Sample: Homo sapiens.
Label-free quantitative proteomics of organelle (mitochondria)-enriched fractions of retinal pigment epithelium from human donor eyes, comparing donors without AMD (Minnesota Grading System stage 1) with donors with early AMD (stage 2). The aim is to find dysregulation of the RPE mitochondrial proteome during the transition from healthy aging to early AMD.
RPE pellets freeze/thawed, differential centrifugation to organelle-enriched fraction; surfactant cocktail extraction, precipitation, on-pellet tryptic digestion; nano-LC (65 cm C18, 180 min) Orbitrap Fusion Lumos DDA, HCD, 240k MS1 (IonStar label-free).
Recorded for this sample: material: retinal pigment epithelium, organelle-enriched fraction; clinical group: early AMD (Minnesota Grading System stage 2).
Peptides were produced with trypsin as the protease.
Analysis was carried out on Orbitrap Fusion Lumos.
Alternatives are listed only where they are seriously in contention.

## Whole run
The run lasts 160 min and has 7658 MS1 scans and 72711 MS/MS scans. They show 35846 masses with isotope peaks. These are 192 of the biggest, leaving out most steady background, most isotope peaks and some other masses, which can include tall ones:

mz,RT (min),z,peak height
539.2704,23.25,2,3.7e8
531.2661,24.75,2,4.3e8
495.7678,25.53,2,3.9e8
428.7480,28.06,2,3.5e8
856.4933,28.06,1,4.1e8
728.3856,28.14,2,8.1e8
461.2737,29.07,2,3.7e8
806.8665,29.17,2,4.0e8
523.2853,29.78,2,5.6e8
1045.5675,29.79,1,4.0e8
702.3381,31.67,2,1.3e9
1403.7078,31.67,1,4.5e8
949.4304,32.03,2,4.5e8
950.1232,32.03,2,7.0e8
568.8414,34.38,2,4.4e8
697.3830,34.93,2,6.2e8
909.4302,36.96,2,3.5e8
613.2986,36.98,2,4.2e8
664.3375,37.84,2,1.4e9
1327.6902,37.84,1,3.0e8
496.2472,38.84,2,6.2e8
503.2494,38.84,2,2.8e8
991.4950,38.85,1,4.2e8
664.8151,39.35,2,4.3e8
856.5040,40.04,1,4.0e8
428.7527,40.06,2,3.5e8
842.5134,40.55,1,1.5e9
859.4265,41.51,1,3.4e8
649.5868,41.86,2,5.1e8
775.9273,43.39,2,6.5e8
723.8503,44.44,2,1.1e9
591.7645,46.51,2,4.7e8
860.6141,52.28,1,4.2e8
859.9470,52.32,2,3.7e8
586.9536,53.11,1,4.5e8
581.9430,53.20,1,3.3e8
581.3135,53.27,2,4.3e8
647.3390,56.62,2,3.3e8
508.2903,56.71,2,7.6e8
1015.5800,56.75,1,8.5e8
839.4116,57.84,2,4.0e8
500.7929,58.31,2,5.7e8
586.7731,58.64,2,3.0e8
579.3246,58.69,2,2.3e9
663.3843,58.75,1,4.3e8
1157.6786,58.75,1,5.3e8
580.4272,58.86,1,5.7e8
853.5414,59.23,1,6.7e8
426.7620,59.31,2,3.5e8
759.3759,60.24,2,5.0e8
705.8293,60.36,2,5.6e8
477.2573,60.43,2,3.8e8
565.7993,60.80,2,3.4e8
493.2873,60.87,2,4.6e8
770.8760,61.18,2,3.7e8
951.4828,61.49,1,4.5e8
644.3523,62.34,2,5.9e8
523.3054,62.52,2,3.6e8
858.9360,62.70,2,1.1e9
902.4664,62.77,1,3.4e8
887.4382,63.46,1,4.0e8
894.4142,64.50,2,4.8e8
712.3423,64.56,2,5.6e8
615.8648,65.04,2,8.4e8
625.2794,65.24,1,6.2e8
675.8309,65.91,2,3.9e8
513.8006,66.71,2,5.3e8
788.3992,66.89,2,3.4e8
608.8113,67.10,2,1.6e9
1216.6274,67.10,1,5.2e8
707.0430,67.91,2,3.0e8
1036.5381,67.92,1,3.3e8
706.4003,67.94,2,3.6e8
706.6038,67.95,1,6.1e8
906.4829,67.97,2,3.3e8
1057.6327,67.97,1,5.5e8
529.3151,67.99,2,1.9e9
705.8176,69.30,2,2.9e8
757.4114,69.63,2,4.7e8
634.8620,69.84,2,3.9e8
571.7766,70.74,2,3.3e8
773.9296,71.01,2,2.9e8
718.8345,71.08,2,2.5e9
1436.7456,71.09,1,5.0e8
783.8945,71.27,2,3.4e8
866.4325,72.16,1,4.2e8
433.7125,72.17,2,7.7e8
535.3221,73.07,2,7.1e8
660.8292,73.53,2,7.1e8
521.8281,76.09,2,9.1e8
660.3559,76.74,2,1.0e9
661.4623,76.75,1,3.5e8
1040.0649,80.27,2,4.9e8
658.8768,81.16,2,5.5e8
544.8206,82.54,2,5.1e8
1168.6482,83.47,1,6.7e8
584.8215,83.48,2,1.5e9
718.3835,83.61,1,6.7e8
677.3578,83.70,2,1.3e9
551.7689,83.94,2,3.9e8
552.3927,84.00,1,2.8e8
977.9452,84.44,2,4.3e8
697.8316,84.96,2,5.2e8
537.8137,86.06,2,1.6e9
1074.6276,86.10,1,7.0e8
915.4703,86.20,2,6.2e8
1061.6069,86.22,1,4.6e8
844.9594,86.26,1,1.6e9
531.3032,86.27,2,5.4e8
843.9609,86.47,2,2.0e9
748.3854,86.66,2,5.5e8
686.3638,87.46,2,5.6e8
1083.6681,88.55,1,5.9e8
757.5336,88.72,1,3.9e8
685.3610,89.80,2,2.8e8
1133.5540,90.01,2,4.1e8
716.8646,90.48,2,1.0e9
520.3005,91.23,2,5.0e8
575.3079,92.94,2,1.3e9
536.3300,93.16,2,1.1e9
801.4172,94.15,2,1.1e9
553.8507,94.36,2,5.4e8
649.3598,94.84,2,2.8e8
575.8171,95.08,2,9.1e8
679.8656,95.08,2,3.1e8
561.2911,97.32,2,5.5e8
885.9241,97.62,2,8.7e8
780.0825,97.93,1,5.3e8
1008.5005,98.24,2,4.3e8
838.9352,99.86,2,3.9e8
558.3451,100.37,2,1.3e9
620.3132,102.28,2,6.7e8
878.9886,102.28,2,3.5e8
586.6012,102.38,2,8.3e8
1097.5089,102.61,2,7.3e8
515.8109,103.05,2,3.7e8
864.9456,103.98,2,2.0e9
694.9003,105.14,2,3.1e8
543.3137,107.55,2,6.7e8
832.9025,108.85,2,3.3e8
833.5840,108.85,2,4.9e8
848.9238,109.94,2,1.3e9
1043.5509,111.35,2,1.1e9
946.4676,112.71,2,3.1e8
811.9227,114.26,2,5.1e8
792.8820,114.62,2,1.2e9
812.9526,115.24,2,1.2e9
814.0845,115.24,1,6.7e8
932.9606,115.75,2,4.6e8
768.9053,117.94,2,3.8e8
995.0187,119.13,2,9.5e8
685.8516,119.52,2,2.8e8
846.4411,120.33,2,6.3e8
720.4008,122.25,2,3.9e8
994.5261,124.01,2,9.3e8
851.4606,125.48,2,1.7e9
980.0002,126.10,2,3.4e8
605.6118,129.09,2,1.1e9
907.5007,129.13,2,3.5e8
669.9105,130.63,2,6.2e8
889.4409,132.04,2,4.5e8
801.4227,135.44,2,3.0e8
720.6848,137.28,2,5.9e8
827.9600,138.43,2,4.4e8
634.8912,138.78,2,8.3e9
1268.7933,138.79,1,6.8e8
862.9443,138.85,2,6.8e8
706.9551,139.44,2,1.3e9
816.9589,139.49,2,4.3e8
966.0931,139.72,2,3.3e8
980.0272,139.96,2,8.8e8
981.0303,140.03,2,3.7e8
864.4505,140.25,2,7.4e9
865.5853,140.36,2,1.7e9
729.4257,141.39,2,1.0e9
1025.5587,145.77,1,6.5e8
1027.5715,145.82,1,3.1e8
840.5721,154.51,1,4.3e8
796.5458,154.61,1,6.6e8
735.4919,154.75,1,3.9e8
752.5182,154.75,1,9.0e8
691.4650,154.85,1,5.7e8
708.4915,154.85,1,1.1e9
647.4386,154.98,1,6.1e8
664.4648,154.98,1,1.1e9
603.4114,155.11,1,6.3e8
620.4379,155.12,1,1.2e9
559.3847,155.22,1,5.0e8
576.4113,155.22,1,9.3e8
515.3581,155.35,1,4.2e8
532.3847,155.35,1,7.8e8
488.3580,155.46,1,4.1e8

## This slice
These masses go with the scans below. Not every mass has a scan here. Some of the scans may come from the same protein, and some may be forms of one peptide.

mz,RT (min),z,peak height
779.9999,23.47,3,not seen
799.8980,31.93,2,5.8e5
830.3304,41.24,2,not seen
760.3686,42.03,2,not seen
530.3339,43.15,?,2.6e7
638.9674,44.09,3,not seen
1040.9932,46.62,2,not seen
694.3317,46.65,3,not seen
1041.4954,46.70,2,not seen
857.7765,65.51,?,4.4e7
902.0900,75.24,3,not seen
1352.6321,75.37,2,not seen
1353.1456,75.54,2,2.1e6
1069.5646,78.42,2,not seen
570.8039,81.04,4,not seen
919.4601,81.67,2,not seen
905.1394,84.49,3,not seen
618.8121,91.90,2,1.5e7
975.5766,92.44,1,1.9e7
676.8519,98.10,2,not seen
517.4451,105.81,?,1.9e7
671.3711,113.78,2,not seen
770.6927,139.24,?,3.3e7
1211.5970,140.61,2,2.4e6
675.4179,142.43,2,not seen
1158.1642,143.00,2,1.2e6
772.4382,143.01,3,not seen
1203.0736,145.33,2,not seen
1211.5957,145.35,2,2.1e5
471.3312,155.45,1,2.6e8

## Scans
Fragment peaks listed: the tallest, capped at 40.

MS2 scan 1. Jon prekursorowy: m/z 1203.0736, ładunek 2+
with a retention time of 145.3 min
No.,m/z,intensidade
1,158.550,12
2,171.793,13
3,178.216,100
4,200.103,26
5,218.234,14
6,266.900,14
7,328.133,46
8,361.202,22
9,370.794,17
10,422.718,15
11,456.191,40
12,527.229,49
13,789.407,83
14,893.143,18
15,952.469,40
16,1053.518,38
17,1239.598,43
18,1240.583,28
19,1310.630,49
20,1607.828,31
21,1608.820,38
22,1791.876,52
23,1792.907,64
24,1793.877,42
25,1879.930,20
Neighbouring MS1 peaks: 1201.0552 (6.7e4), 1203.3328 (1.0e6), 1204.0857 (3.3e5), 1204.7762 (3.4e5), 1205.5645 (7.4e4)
First choice: C(pyrocam)LAQASPSPSIAWTYPLSMWR
Chance of being right: 0.70
Alternatives: none of these (confidence 0.30)
Fragment annotation: y2 = 361.202 | y6 = 789.407 | y7 = 952.469 | y8 = 1053.518 | y9 = 1239.598 | y10 = 1310.630 | y15 = 1791.876 | b3 = 328.133 | b4 = 456.191 | b5 = 527.229 | AQ internal = 200.103

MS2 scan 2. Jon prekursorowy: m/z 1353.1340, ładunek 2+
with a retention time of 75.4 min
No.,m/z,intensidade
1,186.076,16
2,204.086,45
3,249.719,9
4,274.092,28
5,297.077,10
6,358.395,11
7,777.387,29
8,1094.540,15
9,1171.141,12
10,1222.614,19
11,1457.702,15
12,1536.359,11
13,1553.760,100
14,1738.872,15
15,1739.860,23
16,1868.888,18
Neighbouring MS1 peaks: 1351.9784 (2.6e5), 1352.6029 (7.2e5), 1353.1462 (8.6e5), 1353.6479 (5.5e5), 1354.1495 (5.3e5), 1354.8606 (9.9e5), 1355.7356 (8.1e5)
First choice: YEAC(cam)LSLEGQPPHQGQC(cam)VAFVTGR isolated at M+1
Chance of being right: 0.60
Alternatives: none of these (confidence 0.40)
Fragment annotation: y10 = 1094.540 | y11 = 1222.614 | y14 = 1553.760 | y14(2+) = 777.387 | y16 = 1738.872

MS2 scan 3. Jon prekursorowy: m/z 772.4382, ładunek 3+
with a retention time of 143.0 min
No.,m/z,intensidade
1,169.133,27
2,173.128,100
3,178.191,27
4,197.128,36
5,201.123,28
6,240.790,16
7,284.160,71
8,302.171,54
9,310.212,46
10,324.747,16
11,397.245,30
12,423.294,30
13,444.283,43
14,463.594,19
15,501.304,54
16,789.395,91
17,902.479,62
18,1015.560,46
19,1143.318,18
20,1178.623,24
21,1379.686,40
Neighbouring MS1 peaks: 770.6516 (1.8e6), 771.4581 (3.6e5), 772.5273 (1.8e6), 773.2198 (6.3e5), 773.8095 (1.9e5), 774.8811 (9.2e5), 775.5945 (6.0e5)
First choice: SITLPVILVNSYLIC(cam)QGPLSK
Chance of being right: 0.90
Fragment annotation: y4 = 444.283 | y5 = 501.304 | y7 = 789.395 | y8 = 902.479 | y9 = 1015.560 | y10 = 1178.623 | b2 = 201.123 | b3 = 302.171 | b3-H2O = 284.160 | b4-H2O = 397.245 | a2 = 173.128 | PV-CO internal = 169.133 | PV internal = 197.128 | LPV internal = 310.212 | LPVI internal = 423.294

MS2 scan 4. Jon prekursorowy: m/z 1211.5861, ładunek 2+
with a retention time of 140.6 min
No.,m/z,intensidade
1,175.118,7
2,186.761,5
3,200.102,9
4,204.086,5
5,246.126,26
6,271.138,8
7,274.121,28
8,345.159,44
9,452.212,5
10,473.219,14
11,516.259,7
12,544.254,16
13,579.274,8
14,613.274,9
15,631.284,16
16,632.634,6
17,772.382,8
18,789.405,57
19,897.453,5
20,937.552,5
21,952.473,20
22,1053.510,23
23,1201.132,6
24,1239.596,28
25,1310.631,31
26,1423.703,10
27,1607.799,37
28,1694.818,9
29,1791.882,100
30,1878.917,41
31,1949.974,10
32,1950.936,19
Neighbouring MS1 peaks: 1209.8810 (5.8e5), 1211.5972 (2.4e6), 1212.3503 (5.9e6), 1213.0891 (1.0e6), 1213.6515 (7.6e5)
First choice: C(cam)LAQASPSPSIAWTYPLSMWR
Chance of being right: 0.99
Fragment annotation: y1 = 175.118 | y4 = 579.274 | y6 = 789.405 | y7 = 952.473 | y8 = 1053.510 | y9 = 1239.596 | y10 = 1310.631 | y11 = 1423.703 | y13 = 1607.799 | y14 = 1694.818 | y15 = 1791.882 | y16 = 1878.917 | y17 = 1949.974 | b2 = 274.121 | b3 = 345.159 | b4 = 473.219 | b5 = 544.254 | b6 = 631.284 | y6-NH3 = 772.382 | b6-H2O = 613.274 | a2 = 246.126 | a5 = 516.259 | AQ internal = 200.102 | AQA internal = 271.138

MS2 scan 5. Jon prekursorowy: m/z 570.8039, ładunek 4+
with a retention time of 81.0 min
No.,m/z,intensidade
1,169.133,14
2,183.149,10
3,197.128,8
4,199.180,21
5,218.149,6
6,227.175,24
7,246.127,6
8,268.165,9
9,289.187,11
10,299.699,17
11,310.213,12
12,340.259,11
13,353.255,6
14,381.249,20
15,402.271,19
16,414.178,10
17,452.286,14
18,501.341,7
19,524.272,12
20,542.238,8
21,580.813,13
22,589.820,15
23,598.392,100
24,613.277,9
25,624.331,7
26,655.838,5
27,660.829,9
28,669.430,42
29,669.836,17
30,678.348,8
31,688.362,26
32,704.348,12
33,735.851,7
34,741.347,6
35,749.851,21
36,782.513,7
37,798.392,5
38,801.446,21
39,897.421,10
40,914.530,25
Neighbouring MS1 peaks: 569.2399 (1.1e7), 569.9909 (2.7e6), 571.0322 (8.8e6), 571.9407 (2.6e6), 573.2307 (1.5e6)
First choice: EFHQAGKPIGLC(cam)C(cam)IAPVLAAK
Chance of being right: 0.99
Fragment annotation: y2 = 218.149 | y3 = 289.187 | y4 = 402.271 | y5 = 501.341 | y6 = 598.392 | y6(2+) = 299.699 | y7 = 669.430 | y8 = 782.513 | b3 = 414.178 | b4 = 542.238 | b5 = 613.277 | b7 = 798.392 | b11(2+) = 589.820 | b12(2+) = 669.836 | b13(2+) = 749.851 | b19(3+) = 688.362 | b10-H2O(2+) = 524.272 | b11-H2O(2+) = 580.813 | b12-H2O(2+) = 660.829 | PV-CO internal = 169.133 | PV internal = 197.128 | PIG internal = 268.165 | PVL internal = 310.213 | PIGL internal = 381.249 | PVLAA internal = 452.286

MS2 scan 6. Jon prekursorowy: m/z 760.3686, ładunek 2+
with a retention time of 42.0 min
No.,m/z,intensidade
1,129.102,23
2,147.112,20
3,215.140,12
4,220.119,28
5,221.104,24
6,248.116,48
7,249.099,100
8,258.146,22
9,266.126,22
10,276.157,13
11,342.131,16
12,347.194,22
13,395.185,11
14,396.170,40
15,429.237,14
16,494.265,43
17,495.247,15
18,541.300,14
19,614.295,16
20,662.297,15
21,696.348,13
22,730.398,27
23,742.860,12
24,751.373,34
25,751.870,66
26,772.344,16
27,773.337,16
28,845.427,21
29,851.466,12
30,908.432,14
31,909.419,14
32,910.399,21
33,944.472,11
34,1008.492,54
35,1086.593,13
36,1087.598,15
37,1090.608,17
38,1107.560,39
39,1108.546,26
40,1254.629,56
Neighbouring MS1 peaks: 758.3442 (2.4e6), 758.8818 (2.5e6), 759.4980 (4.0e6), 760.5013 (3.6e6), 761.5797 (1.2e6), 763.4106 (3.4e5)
First choice: QHFVYDHVFAEK
Chance of being right: 0.99
Fragment annotation: y1 = 147.112 | y2 = 276.157 | y3 = 347.194 | y4 = 494.265 | y6 = 730.398 | y7 = 845.427 | y8 = 1008.492 | y9 = 1107.560 | y10 = 1254.629 | y11(2+) = 696.348 | b2 = 266.126 | y1-H2O = 129.102 | y2-H2O = 258.146 | b2-H2O = 248.116 | b2-NH3 = 249.099 | b3-H2O = 395.185 | b3-NH3 = 396.170 | b4-NH3 = 495.247 | b6-H2O = 772.344 | b6-NH3 = 773.337 | b7-H2O = 909.419 | b7-NH3 = 910.399 | b10-NH3(2+) = 614.295 | precursor-H2O(2+) = 751.373 | precursor-NH3(2+) = 751.870

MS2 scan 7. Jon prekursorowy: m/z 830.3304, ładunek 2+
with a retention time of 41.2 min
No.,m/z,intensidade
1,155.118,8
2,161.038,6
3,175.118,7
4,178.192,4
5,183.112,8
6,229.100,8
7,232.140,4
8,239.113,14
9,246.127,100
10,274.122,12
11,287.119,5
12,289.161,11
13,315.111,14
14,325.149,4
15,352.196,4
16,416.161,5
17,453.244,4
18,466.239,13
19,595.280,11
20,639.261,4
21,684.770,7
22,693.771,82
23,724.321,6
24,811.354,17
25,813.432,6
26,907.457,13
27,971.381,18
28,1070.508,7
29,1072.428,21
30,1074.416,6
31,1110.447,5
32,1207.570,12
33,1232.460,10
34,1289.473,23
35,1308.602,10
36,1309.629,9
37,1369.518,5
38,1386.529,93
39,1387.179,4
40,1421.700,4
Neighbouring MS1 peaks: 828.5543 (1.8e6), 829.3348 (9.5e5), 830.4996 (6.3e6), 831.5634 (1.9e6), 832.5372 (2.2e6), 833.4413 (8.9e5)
First choice: C(cam)LPGC(cam)TC(cam)SEESFGR
Chance of being right: 0.99
Fragment annotation: y1 = 175.118 | y2 = 232.140 | y4 = 466.239 | y5 = 595.280 | y6 = 724.321 | y7 = 811.354 | y8 = 971.381 | y9 = 1072.428 | y10 = 1232.460 | y11 = 1289.473 | y12 = 1386.529 | y12(2+) = 693.771 | b2 = 274.122 | y12-NH3 = 1369.518 | y12-H2O(2+) = 684.770 | a2 = 246.127 | PGC(cam) internal = 315.111

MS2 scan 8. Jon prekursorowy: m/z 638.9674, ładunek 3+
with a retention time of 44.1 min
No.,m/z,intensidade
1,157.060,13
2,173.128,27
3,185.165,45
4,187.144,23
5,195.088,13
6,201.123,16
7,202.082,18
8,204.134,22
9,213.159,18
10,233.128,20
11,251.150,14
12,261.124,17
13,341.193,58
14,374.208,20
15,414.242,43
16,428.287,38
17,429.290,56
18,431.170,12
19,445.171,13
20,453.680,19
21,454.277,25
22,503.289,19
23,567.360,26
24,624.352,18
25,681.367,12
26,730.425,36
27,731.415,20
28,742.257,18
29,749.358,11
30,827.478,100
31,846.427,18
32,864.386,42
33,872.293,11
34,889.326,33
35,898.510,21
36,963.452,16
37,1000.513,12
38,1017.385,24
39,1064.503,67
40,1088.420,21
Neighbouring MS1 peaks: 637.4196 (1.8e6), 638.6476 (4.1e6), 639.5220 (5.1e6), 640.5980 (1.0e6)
First choice: SNC(cam)QHDFQAPYLLHGK
Chance of being right: 0.99
Fragment annotation: y2 = 204.134 | y3 = 341.193 | y4 = 454.277 | y5 = 567.360 | y6 = 730.425 | y7 = 827.478 | y7(2+) = 414.242 | y8 = 898.510 | b2 = 202.082 | b6 = 742.257 | b7 = 889.326 | b7(2+) = 445.171 | b8 = 1017.385 | b9 = 1088.420 | b7-NH3 = 872.293 | HG internal = 195.088 | PY-CO internal = 233.128 | LH internal = 251.150 | PY internal = 261.124 | PYL internal = 374.208 | PYLLH internal = 624.352 | PYLLHG internal = 681.367

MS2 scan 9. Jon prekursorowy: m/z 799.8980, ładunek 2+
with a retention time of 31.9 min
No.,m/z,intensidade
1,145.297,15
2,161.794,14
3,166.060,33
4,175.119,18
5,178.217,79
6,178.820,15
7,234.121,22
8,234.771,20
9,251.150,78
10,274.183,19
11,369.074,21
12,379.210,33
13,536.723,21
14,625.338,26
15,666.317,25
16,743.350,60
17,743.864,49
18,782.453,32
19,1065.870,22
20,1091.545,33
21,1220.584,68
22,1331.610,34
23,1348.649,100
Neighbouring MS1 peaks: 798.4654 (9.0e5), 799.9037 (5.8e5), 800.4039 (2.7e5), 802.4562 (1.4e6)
First choice: IHQESELHSYLSR
Chance of being right: 0.99
Fragment annotation: y1 = 175.119 | y5 = 625.338 | y9 = 1091.545 | y10 = 1220.584 | y11 = 1348.649 | y12(2+) = 743.350 | b2 = 251.150 | b3 = 379.210 | y11-NH3 = 1331.610 | y11-NH3(2+) = 666.317

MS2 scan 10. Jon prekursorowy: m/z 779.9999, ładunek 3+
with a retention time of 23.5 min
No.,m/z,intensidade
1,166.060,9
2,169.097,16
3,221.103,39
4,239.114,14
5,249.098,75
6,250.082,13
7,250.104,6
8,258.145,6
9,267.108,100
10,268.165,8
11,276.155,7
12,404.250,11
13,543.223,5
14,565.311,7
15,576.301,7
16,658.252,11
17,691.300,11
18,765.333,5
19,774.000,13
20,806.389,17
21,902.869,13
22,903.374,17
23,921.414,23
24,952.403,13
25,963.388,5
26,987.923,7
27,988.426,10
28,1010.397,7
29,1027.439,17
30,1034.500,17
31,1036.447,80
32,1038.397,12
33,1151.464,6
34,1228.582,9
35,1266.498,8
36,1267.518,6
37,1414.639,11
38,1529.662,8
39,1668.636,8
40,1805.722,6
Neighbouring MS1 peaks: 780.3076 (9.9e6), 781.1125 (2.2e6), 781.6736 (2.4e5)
First choice: EHPAVC(cam)DDGEGHIDTEGDKEK
Chance of being right: 0.99
Fragment annotation: y2 = 276.155 | y3 = 404.250 | y5 = 576.301 | y7 = 806.389 | y8 = 921.414 | y9 = 1034.500 | y11 = 1228.582 | y13 = 1414.639 | y14 = 1529.662 | y14(2+) = 765.333 | y16(2+) = 902.869 | y17(2+) = 952.403 | y18(2+) = 987.923 | y19(2+) = 1036.447 | y19(3+) = 691.300 | b2 = 267.108 | y2-H2O = 258.145 | y19-H2O(2+) = 1027.439 | b2-H2O = 249.098 | a2 = 239.114 | precursor-H2O(3+) = 774.000 | PA internal = 169.097 | PAV internal = 268.165 | PAVC(cam)D internal = 543.223 | PAVC(cam)DD internal = 658.252 | y16(2+)+i = 903.374 | y18(2+)+i = 988.426

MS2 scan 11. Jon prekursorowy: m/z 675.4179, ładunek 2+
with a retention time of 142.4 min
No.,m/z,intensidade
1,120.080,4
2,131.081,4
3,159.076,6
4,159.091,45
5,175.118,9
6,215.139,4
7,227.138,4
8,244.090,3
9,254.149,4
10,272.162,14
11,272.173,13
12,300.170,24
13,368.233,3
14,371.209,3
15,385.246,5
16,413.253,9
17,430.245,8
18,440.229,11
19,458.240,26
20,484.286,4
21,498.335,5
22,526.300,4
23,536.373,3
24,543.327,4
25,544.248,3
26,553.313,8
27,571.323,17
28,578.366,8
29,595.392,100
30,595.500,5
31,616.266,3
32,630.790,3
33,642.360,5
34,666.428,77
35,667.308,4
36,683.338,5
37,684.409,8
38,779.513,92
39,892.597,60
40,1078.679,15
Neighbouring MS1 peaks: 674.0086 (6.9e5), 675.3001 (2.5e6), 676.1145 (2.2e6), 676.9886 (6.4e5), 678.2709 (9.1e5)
First choice: SALWLLAPPLLR
Chance of being right: 0.99
Fragment annotation: y1 = 175.118 | y4 = 498.335 | y5 = 595.392 | y6 = 666.428 | y7 = 779.513 | y8 = 892.597 | y9 = 1078.679 | b2 = 159.076 | b3 = 272.162 | b4 = 458.240 | b5 = 571.323 | b6 = 684.409 | y5-NH3 = 578.366 | b3-H2O = 254.149 | b4-H2O = 440.229 | b5-H2O = 553.313 | a2 = 131.081 | a4 = 430.245 | a5 = 543.327 | LW-CO internal = 272.173 | LW internal = 300.170 | ALW internal = 371.209 | LWL internal = 413.253 | Imm-W = 159.091

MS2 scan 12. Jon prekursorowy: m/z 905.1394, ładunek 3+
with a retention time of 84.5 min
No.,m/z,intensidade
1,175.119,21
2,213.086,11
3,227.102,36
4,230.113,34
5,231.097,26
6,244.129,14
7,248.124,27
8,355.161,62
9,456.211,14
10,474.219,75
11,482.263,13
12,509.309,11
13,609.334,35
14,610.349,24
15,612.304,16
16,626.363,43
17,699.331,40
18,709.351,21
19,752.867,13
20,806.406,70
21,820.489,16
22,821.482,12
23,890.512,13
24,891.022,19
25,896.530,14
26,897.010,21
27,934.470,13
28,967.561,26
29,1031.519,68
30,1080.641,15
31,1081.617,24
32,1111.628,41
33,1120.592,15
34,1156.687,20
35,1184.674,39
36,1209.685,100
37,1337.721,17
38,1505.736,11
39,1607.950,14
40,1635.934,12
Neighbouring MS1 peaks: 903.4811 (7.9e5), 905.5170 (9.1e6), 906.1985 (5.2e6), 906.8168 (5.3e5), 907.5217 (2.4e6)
First choice: KPPSVTPIFLEPPPKEEGAPGAPEQT
Chance of being right: 0.90
Fragment annotation: y2 = 248.124 | y4 = 474.219 | y7 = 699.331 | y15(2+) = 752.867 | b5 = 509.309 | b6 = 610.349 | b8 = 820.489 | b9 = 967.561 | b10 = 1080.641 | b11 = 1209.685 | b22(2+) = 1120.592 | y2-H2O = 230.113 | y2-NH3 = 231.097 | y4-H2O = 456.211 | PEQ internal = 355.161 | PPSVT internal = 482.263

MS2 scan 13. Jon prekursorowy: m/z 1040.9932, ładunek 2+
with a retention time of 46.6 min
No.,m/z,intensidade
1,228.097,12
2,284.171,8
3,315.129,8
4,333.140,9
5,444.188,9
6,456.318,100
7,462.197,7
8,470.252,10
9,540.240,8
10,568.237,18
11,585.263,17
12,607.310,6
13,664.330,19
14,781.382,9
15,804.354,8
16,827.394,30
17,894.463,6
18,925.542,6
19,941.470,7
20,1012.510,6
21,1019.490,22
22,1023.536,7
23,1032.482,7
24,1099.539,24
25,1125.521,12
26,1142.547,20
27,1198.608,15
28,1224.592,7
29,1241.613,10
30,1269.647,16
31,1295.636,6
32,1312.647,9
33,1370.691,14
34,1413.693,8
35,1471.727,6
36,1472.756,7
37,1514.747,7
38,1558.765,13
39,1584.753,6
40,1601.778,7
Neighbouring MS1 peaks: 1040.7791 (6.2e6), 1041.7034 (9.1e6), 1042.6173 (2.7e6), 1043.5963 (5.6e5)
First choice: SSASFSTTAVSAR(cit)YGHWHK
Chance of being right: 0.90
Fragment annotation: y2 = 284.171 | y3 = 470.252 | y4 = 607.310 | y5 = 664.330 | y6 = 827.394 | y9 = 1142.547 | y10 = 1241.613 | y11 = 1312.647 | y12 = 1413.693 | y13 = 1514.747 | y14 = 1601.778 | b4 = 333.140 | y9-NH3 = 1125.521 | y10-NH3 = 1224.592 | y11-NH3 = 1295.636 | y14-NH3 = 1584.753 | b3-H2O = 228.097 | b4-H2O = 315.129 | b5-H2O = 462.197 | precursor-NH3(2+) = 1032.482

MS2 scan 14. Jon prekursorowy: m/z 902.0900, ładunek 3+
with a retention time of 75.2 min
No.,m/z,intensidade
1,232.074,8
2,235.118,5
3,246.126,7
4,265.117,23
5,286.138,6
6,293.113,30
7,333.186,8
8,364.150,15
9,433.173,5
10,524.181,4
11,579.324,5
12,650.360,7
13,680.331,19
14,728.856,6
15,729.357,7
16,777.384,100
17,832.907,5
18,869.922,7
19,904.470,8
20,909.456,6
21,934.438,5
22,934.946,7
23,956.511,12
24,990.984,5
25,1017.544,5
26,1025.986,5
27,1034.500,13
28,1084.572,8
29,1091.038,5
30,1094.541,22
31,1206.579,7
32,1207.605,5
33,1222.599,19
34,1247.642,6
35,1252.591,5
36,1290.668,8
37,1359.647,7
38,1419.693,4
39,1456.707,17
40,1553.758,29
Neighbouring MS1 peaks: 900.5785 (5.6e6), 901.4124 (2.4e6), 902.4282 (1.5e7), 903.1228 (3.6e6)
First choice: YEAC(cam)LSLEGQPPHQGQC(cam)VAFVTGR
Chance of being right: 0.99
Fragment annotation: y3 = 333.186 | y5 = 579.324 | y6 = 650.360 | y8 = 909.456 | y10 = 1094.541 | y11 = 1222.599 | y12 = 1359.647 | y12(2+) = 680.331 | y13 = 1456.707 | y13(2+) = 728.856 | y14 = 1553.758 | y14(2+) = 777.384 | y16(2+) = 869.922 | y17(2+) = 934.438 | y18(2+) = 990.984 | y19(2+) = 1034.500 | y20(2+) = 1091.038 | y22(2+) = 1206.579 | b2 = 293.113 | b3 = 364.150 | b4 = 524.181 | y15-NH3(2+) = 832.907 | y19-NH3(2+) = 1025.986 | a2 = 265.117 | AC(cam) internal = 232.074 | PH internal = 235.118 | y13(2+)+i = 729.357 | y17(2+)+i = 934.946

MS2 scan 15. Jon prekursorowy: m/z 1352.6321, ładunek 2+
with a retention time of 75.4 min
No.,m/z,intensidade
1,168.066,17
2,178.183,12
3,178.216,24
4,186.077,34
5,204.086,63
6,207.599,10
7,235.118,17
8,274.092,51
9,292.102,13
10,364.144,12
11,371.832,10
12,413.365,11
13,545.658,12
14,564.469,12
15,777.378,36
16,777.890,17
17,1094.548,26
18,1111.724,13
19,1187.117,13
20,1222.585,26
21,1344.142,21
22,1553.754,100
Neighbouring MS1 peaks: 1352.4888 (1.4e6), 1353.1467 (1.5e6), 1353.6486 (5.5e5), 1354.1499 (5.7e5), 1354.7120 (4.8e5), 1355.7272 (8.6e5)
Same neutral mass as scan 14, at another charge and at about the same time. Recurring here: scan 14's b3, y10, y11, y14 and y14(2+).
First choice: YEAC(cam)LSLEGQPPHQGQC(cam)VAFVTGR
Chance of being right: 0.60
Alternatives: none of these (confidence 0.40)
Fragment annotation: y10 = 1094.548 | y11 = 1222.585 | y14 = 1553.754 | y14(2+) = 777.378 | b3 = 364.144 | PH internal = 235.118

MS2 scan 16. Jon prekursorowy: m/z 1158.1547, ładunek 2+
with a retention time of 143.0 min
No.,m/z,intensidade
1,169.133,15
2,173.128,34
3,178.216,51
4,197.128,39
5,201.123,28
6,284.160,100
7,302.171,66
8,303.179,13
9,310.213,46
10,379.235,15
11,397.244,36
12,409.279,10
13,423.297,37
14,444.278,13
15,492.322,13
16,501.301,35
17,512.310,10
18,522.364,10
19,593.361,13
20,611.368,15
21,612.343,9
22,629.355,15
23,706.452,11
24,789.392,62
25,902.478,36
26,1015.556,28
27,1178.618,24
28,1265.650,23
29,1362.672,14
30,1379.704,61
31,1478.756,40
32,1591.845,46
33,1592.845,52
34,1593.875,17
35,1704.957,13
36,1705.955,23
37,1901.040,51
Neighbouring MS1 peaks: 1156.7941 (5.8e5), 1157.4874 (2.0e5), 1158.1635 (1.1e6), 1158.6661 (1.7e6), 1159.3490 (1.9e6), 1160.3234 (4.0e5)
The same neutral mass as scan 3, at another charge and at about the same time. The peaks in common include that scan's b2, b3, y4, y5, y7, y8, y9 and y10.
First choice: SITLPVILVNSYLIC(cam)QGPLSK
Chance of being right: 0.99
Fragment annotation: y4 = 444.278 | y5 = 501.301 | y6 = 629.355 | y7 = 789.392 | y8 = 902.478 | y9 = 1015.556 | y10 = 1178.618 | y11 = 1265.650 | y12 = 1379.704 | y13 = 1478.756 | y14 = 1591.845 | y15 = 1704.957 | y17 = 1901.040 | b2 = 201.123 | b3 = 302.171 | b5 = 512.310 | b6 = 611.368 | y6-NH3 = 612.343 | y12-NH3 = 1362.672 | b3-H2O = 284.160 | b4-H2O = 397.244 | b6-H2O = 593.361 | b7-H2O = 706.452 | a2 = 173.128 | PV-CO internal = 169.133 | PV internal = 197.128 | LPV internal = 310.213 | LPVI internal = 423.297 | PVILV internal = 522.364 | y14+i = 1592.845 | y15+i = 1705.955

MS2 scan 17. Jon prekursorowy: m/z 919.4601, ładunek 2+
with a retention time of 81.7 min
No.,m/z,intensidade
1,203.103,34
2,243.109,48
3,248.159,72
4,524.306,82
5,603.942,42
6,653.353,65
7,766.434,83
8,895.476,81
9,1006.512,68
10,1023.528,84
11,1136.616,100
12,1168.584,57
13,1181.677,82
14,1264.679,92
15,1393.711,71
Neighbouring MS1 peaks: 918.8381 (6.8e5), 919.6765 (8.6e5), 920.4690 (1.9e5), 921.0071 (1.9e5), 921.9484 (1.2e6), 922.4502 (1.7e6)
First choice: TTNQEQLQEIEYLTK
Chance of being right: 0.99
Fragment annotation: y2 = 248.159 | y4 = 524.306 | y5 = 653.353 | y6 = 766.434 | y7 = 895.476 | y8 = 1023.528 | y9 = 1136.616 | y10 = 1264.679 | y11 = 1393.711 | b2 = 203.103 | y8-NH3 = 1006.512 | NQ internal = 243.109

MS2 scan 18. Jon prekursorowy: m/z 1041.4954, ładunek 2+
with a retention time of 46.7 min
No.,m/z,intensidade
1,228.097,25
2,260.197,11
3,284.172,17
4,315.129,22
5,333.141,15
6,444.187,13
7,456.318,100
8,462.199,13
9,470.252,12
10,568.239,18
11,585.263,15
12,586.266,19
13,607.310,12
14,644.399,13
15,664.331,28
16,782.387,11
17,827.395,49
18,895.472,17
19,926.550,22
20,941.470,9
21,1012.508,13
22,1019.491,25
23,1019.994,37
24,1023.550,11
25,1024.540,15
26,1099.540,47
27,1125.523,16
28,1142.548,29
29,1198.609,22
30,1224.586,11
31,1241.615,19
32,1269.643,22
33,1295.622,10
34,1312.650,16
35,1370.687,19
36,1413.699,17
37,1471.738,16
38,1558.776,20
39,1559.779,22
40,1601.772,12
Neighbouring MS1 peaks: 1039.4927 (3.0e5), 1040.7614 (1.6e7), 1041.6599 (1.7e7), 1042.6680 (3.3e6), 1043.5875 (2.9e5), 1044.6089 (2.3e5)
First choice: SSASFSTTAVSARYGHWHK isolated at M+2
Chance of being right: 0.90
Fragment annotation: y2 = 284.172 | y3 = 470.252 | y4 = 607.310 | y5 = 664.331 | y6 = 827.395 | b4 = 333.141 | b3-H2O = 228.097 | b4-H2O = 315.129 | b5-H2O = 462.199

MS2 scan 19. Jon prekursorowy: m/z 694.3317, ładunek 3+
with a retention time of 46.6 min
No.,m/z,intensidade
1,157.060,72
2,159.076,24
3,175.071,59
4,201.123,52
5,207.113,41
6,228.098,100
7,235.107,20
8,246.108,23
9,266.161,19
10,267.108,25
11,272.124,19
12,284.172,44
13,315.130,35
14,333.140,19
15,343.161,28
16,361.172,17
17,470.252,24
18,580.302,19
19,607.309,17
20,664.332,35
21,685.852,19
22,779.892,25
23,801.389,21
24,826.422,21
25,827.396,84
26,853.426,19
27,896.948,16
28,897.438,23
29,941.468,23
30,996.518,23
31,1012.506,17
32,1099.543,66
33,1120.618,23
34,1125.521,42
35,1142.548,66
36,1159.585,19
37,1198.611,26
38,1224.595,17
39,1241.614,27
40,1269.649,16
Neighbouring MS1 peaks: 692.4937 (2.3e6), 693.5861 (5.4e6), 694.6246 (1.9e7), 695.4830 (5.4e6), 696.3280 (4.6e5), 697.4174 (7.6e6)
Same neutral mass as scan 13, at another charge and at about the same time. Shared peaks include scan 13's b4, y2, y3, y4, y5, y6, y9 and y10.
First choice: SSASFSTTAVSAR(cit)YGHWHK
Chance of being right: 0.90
Fragment annotation: y2 = 284.172 | y3 = 470.252 | y4 = 607.309 | y5 = 664.332 | y6 = 827.396 | y9 = 1142.548 | y10 = 1241.614 | y14(2+) = 801.389 | b2 = 175.071 | b3 = 246.108 | b4 = 333.140 | y2-H2O = 266.161 | y9-NH3 = 1125.521 | y10-NH3 = 1224.595 | b2-H2O = 157.060 | b3-H2O = 228.098 | b4-H2O = 315.130 | SA internal = 159.076 | SF-CO internal = 207.113 | SF internal = 235.107 | STTA internal = 361.172

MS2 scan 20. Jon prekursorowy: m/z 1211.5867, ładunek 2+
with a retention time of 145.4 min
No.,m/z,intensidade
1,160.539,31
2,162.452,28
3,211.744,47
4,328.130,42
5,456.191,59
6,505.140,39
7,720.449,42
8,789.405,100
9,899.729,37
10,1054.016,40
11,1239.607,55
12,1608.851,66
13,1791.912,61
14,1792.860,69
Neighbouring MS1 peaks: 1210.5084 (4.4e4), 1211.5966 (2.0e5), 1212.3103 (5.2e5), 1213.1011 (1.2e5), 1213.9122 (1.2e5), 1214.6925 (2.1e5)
Same precursor as scan 4, but 5 min later. Shared peaks include that scan's y6, y9 and y15.
First choice: C(cam)LAQASPSPSIAWTYPLSMWR
Chance of being right: 0.60
Alternatives: none of these (confidence 0.40)
Fragment annotation: y6 = 789.405 | y9 = 1239.607 | y15 = 1791.912 | b4-NH3 = 456.191

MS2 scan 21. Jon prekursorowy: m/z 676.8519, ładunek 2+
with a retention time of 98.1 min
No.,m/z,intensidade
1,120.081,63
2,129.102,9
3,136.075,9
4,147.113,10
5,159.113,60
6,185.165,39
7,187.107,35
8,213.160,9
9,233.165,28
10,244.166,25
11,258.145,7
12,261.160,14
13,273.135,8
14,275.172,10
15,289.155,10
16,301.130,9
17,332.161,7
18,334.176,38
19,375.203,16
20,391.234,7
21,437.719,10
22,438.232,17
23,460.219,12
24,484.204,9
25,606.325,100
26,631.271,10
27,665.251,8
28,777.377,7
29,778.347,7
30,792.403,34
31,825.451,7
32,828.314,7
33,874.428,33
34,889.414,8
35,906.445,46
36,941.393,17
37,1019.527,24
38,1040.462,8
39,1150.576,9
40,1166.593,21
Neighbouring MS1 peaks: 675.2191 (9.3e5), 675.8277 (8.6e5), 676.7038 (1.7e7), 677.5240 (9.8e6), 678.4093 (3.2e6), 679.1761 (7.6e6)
First choice: SVFLNWPAYQK
Chance of being right: 0.99
Fragment annotation: y1 = 147.113 | y2 = 275.172 | y3 = 438.232 | y5 = 606.325 | y6 = 792.403 | y7 = 906.445 | y8 = 1019.527 | y9 = 1166.593 | b2 = 187.107 | b3 = 334.176 | y1-H2O = 129.102 | y2-NH3 = 258.145 | y7-NH3 = 889.414 | a2 = 159.113 | FL-CO internal = 233.165 | FL internal = 261.160 | NW-CO internal = 273.135 | NW internal = 301.130 | PAY internal = 332.161 | FLN internal = 375.203 | PAYQ internal = 460.219 | Imm-F = 120.081 | Imm-Y = 136.075
Likely co-fragmented peptide: VLGFC(cam)HYYLPEEQFPK (3+, m/z 676.33): b2 = 213.160 | y2 = 244.166 | y3 = 391.234 | y6 = 777.377 | y7 = 874.428 | b8 = 1040.462 | y9 = 1150.576

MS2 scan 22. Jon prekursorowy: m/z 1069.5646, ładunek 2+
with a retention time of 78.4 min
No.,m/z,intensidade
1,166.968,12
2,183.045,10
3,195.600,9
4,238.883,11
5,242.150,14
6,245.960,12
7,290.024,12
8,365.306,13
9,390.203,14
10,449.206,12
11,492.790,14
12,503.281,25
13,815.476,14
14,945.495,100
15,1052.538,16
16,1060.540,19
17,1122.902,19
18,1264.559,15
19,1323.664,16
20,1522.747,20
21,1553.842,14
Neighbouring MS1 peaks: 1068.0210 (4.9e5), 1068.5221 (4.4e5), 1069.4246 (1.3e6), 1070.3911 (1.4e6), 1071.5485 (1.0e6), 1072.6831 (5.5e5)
First choice: YRGEYKDNALLAQLIQDK
Chance of being right: 0.60
Alternatives: none of these (confidence 0.40)
Fragment annotation: y3 = 390.203 | y4 = 503.281 | y7 = 815.476 | b11 = 1323.664 | b13 = 1522.747 | precursor-H2O(2+) = 1060.540

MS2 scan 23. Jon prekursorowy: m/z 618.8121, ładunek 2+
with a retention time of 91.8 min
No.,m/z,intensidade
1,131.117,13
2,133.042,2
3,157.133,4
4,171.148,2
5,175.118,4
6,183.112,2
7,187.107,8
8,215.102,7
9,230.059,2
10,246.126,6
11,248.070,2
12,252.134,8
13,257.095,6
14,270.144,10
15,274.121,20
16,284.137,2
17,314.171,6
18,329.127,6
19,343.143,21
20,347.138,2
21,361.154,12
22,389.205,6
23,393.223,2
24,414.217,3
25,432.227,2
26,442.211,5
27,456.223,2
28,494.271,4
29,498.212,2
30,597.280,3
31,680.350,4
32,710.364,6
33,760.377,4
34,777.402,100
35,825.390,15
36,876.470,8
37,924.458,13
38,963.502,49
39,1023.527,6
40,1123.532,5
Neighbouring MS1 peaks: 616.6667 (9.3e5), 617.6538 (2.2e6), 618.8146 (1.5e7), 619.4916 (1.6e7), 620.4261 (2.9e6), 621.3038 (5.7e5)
First choice: LC(cam)SVPWTAFR
Chance of being right: 0.99
Fragment annotation: y1 = 175.118 | y3 = 393.223 | y4 = 494.271 | y5 = 680.350 | y6 = 777.402 | y6(2+) = 389.205 | y7 = 876.470 | y8 = 963.502 | y9 = 1123.532 | b2 = 274.121 | b3 = 361.154 | y6-NH3 = 760.377 | b3-H2O = 343.143 | b4-H2O = 442.211 | a2 = 246.126 | SV internal = 187.107 | C(cam)S-H2O internal = 230.059 | C(cam)S internal = 248.070 | PW internal = 284.137 | C(cam)SV-H2O internal = 329.127 | C(cam)SV internal = 347.138 | PWTA internal = 456.223 | Imm-C(cam) = 133.042
Likely co-fragmented peptide: DVVVDLVC(cam)YR (2+, m/z 619.31): b2 = 215.102 | b3 = 314.171 | y3 = 498.212 | y4 = 597.280 | y5 = 710.364 | y6 = 825.390 | y7 = 924.458 | y8 = 1023.527

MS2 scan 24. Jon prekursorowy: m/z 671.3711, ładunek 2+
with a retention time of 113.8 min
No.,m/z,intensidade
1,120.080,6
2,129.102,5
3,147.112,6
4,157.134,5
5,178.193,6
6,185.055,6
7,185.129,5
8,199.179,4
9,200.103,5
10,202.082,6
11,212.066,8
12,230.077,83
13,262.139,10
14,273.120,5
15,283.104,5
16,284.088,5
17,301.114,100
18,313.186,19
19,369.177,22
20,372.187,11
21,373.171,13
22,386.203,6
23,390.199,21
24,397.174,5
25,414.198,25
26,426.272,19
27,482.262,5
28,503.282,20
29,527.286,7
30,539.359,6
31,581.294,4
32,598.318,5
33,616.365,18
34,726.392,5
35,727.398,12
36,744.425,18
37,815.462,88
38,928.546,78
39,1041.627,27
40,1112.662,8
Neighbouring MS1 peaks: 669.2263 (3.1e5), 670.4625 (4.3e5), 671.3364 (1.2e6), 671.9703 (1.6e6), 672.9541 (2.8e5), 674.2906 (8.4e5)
First choice: DNALLAQLIQDK
Chance of being right: 0.99
Fragment annotation: y1 = 147.112 | y2 = 262.139 | y3 = 390.199 | y4 = 503.282 | y5 = 616.365 | y6 = 744.425 | y7 = 815.462 | y8 = 928.546 | y9 = 1041.627 | y10 = 1112.662 | b2 = 230.077 | b3 = 301.114 | b4 = 414.198 | b5 = 527.286 | b6 = 598.318 | y1-H2O = 129.102 | y3-H2O = 372.187 | y3-NH3 = 373.171 | y6-NH3 = 727.398 | b2-H2O = 212.066 | b3-H2O = 283.104 | b3-NH3 = 284.088 | b4-NH3 = 397.174 | b6-NH3 = 581.294 | a2 = 202.082 | a3 = 273.120 | a4 = 386.203 | AL-CO internal = 157.134 | AL internal = 185.129 | AQ internal = 200.103 | LAQ internal = 313.186 | LLAQ internal = 426.272

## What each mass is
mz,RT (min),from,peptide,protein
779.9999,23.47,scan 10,EHPAVC(cam)DDGEGHIDTEGDKEK,LRIT2
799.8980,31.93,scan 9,IHQESELHSYLSR,STUB1
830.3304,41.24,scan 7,C(cam)LPGC(cam)TC(cam)SEESFGR,LRIT2
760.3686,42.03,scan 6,QHFVYDHVFAEK,CDR2
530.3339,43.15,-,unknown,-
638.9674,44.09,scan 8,SNC(cam)QHDFQAPYLLHGK,MICOS10
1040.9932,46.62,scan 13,SSASFSTTAVSAR(cit)YGHWHK,STXBP1
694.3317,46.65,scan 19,SSASFSTTAVSAR(cit)YGHWHK,STXBP1
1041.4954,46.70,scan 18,SSASFSTTAVSARYGHWHK isolated at M+2,STXBP1
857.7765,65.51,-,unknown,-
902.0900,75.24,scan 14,YEAC(cam)LSLEGQPPHQGQC(cam)VAFVTGR,LRIT2
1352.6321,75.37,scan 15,YEAC(cam)LSLEGQPPHQGQC(cam)VAFVTGR (uncertain),"LRIT2, if the peptide is right"
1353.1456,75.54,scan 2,YEAC(cam)LSLEGQPPHQGQC(cam)VAFVTGR isolated at M+1 (uncertain),"LRIT2, if the peptide is right"
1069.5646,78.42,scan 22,YRGEYKDNALLAQLIQDK (uncertain),"STXBP1, if the peptide is right"
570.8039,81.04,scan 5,EFHQAGKPIGLC(cam)C(cam)IAPVLAAK,GATD3
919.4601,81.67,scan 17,TTNQEQLQEIEYLTK,CDR2
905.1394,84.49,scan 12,KPPSVTPIFLEPPPKEEGAPGAPEQT,POMGNT1
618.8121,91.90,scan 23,LC(cam)SVPWTAFR,LRIT2
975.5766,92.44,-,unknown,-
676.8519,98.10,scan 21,SVFLNWPAYQK,LRIT2
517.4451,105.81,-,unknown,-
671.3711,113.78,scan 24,DNALLAQLIQDK,STXBP1
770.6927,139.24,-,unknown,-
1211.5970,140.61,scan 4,C(cam)LAQASPSPSIAWTYPLSMWR,LRIT2
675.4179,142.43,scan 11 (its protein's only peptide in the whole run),SALWLLAPPLLR,DLG4 (rests on one peptide)
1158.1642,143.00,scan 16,SITLPVILVNSYLIC(cam)QGPLSK,LRIT2
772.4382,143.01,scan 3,SITLPVILVNSYLIC(cam)QGPLSK,LRIT2
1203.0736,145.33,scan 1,C(pyrocam)LAQASPSPSIAWTYPLSMWR (uncertain),"LRIT2, if the peptide is right"
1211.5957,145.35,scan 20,C(cam)LAQASPSPSIAWTYPLSMWR (uncertain),"LRIT2, if the peptide is right"
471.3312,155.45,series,"probably a PEG-type polymer or detergent, one of a series with steps of C2H4O",-

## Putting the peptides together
- Scans 3, 4, 7, 10, 14, 16, 21 and 23: 7 peptides of Leucine-rich repeat, immunoglobulin-like domain and transmembrane domain-containing protein 2 (LRIT2, A6NDA9). These scans cover residues 24-37, 115-124, 169-179, 217-237, 274-294, 429-452 and 523-543 of its 550 residues. Scans 1, 2, 15 and 20 may belong here too.
- Scans 6 and 17: 2 peptides of Cerebellar degeneration-related protein 2 (CDR2, Q01850). These scans cover residues 54-68 and 169-180 of its 454 residues.
- Scans 13, 18, 19 and 24: 2 peptides of Syntaxin-binding protein 1 (STXBP1, P61764). These scans cover residues 197-208 and 506-524 of its 594 residues. Scan 22 may belong here too.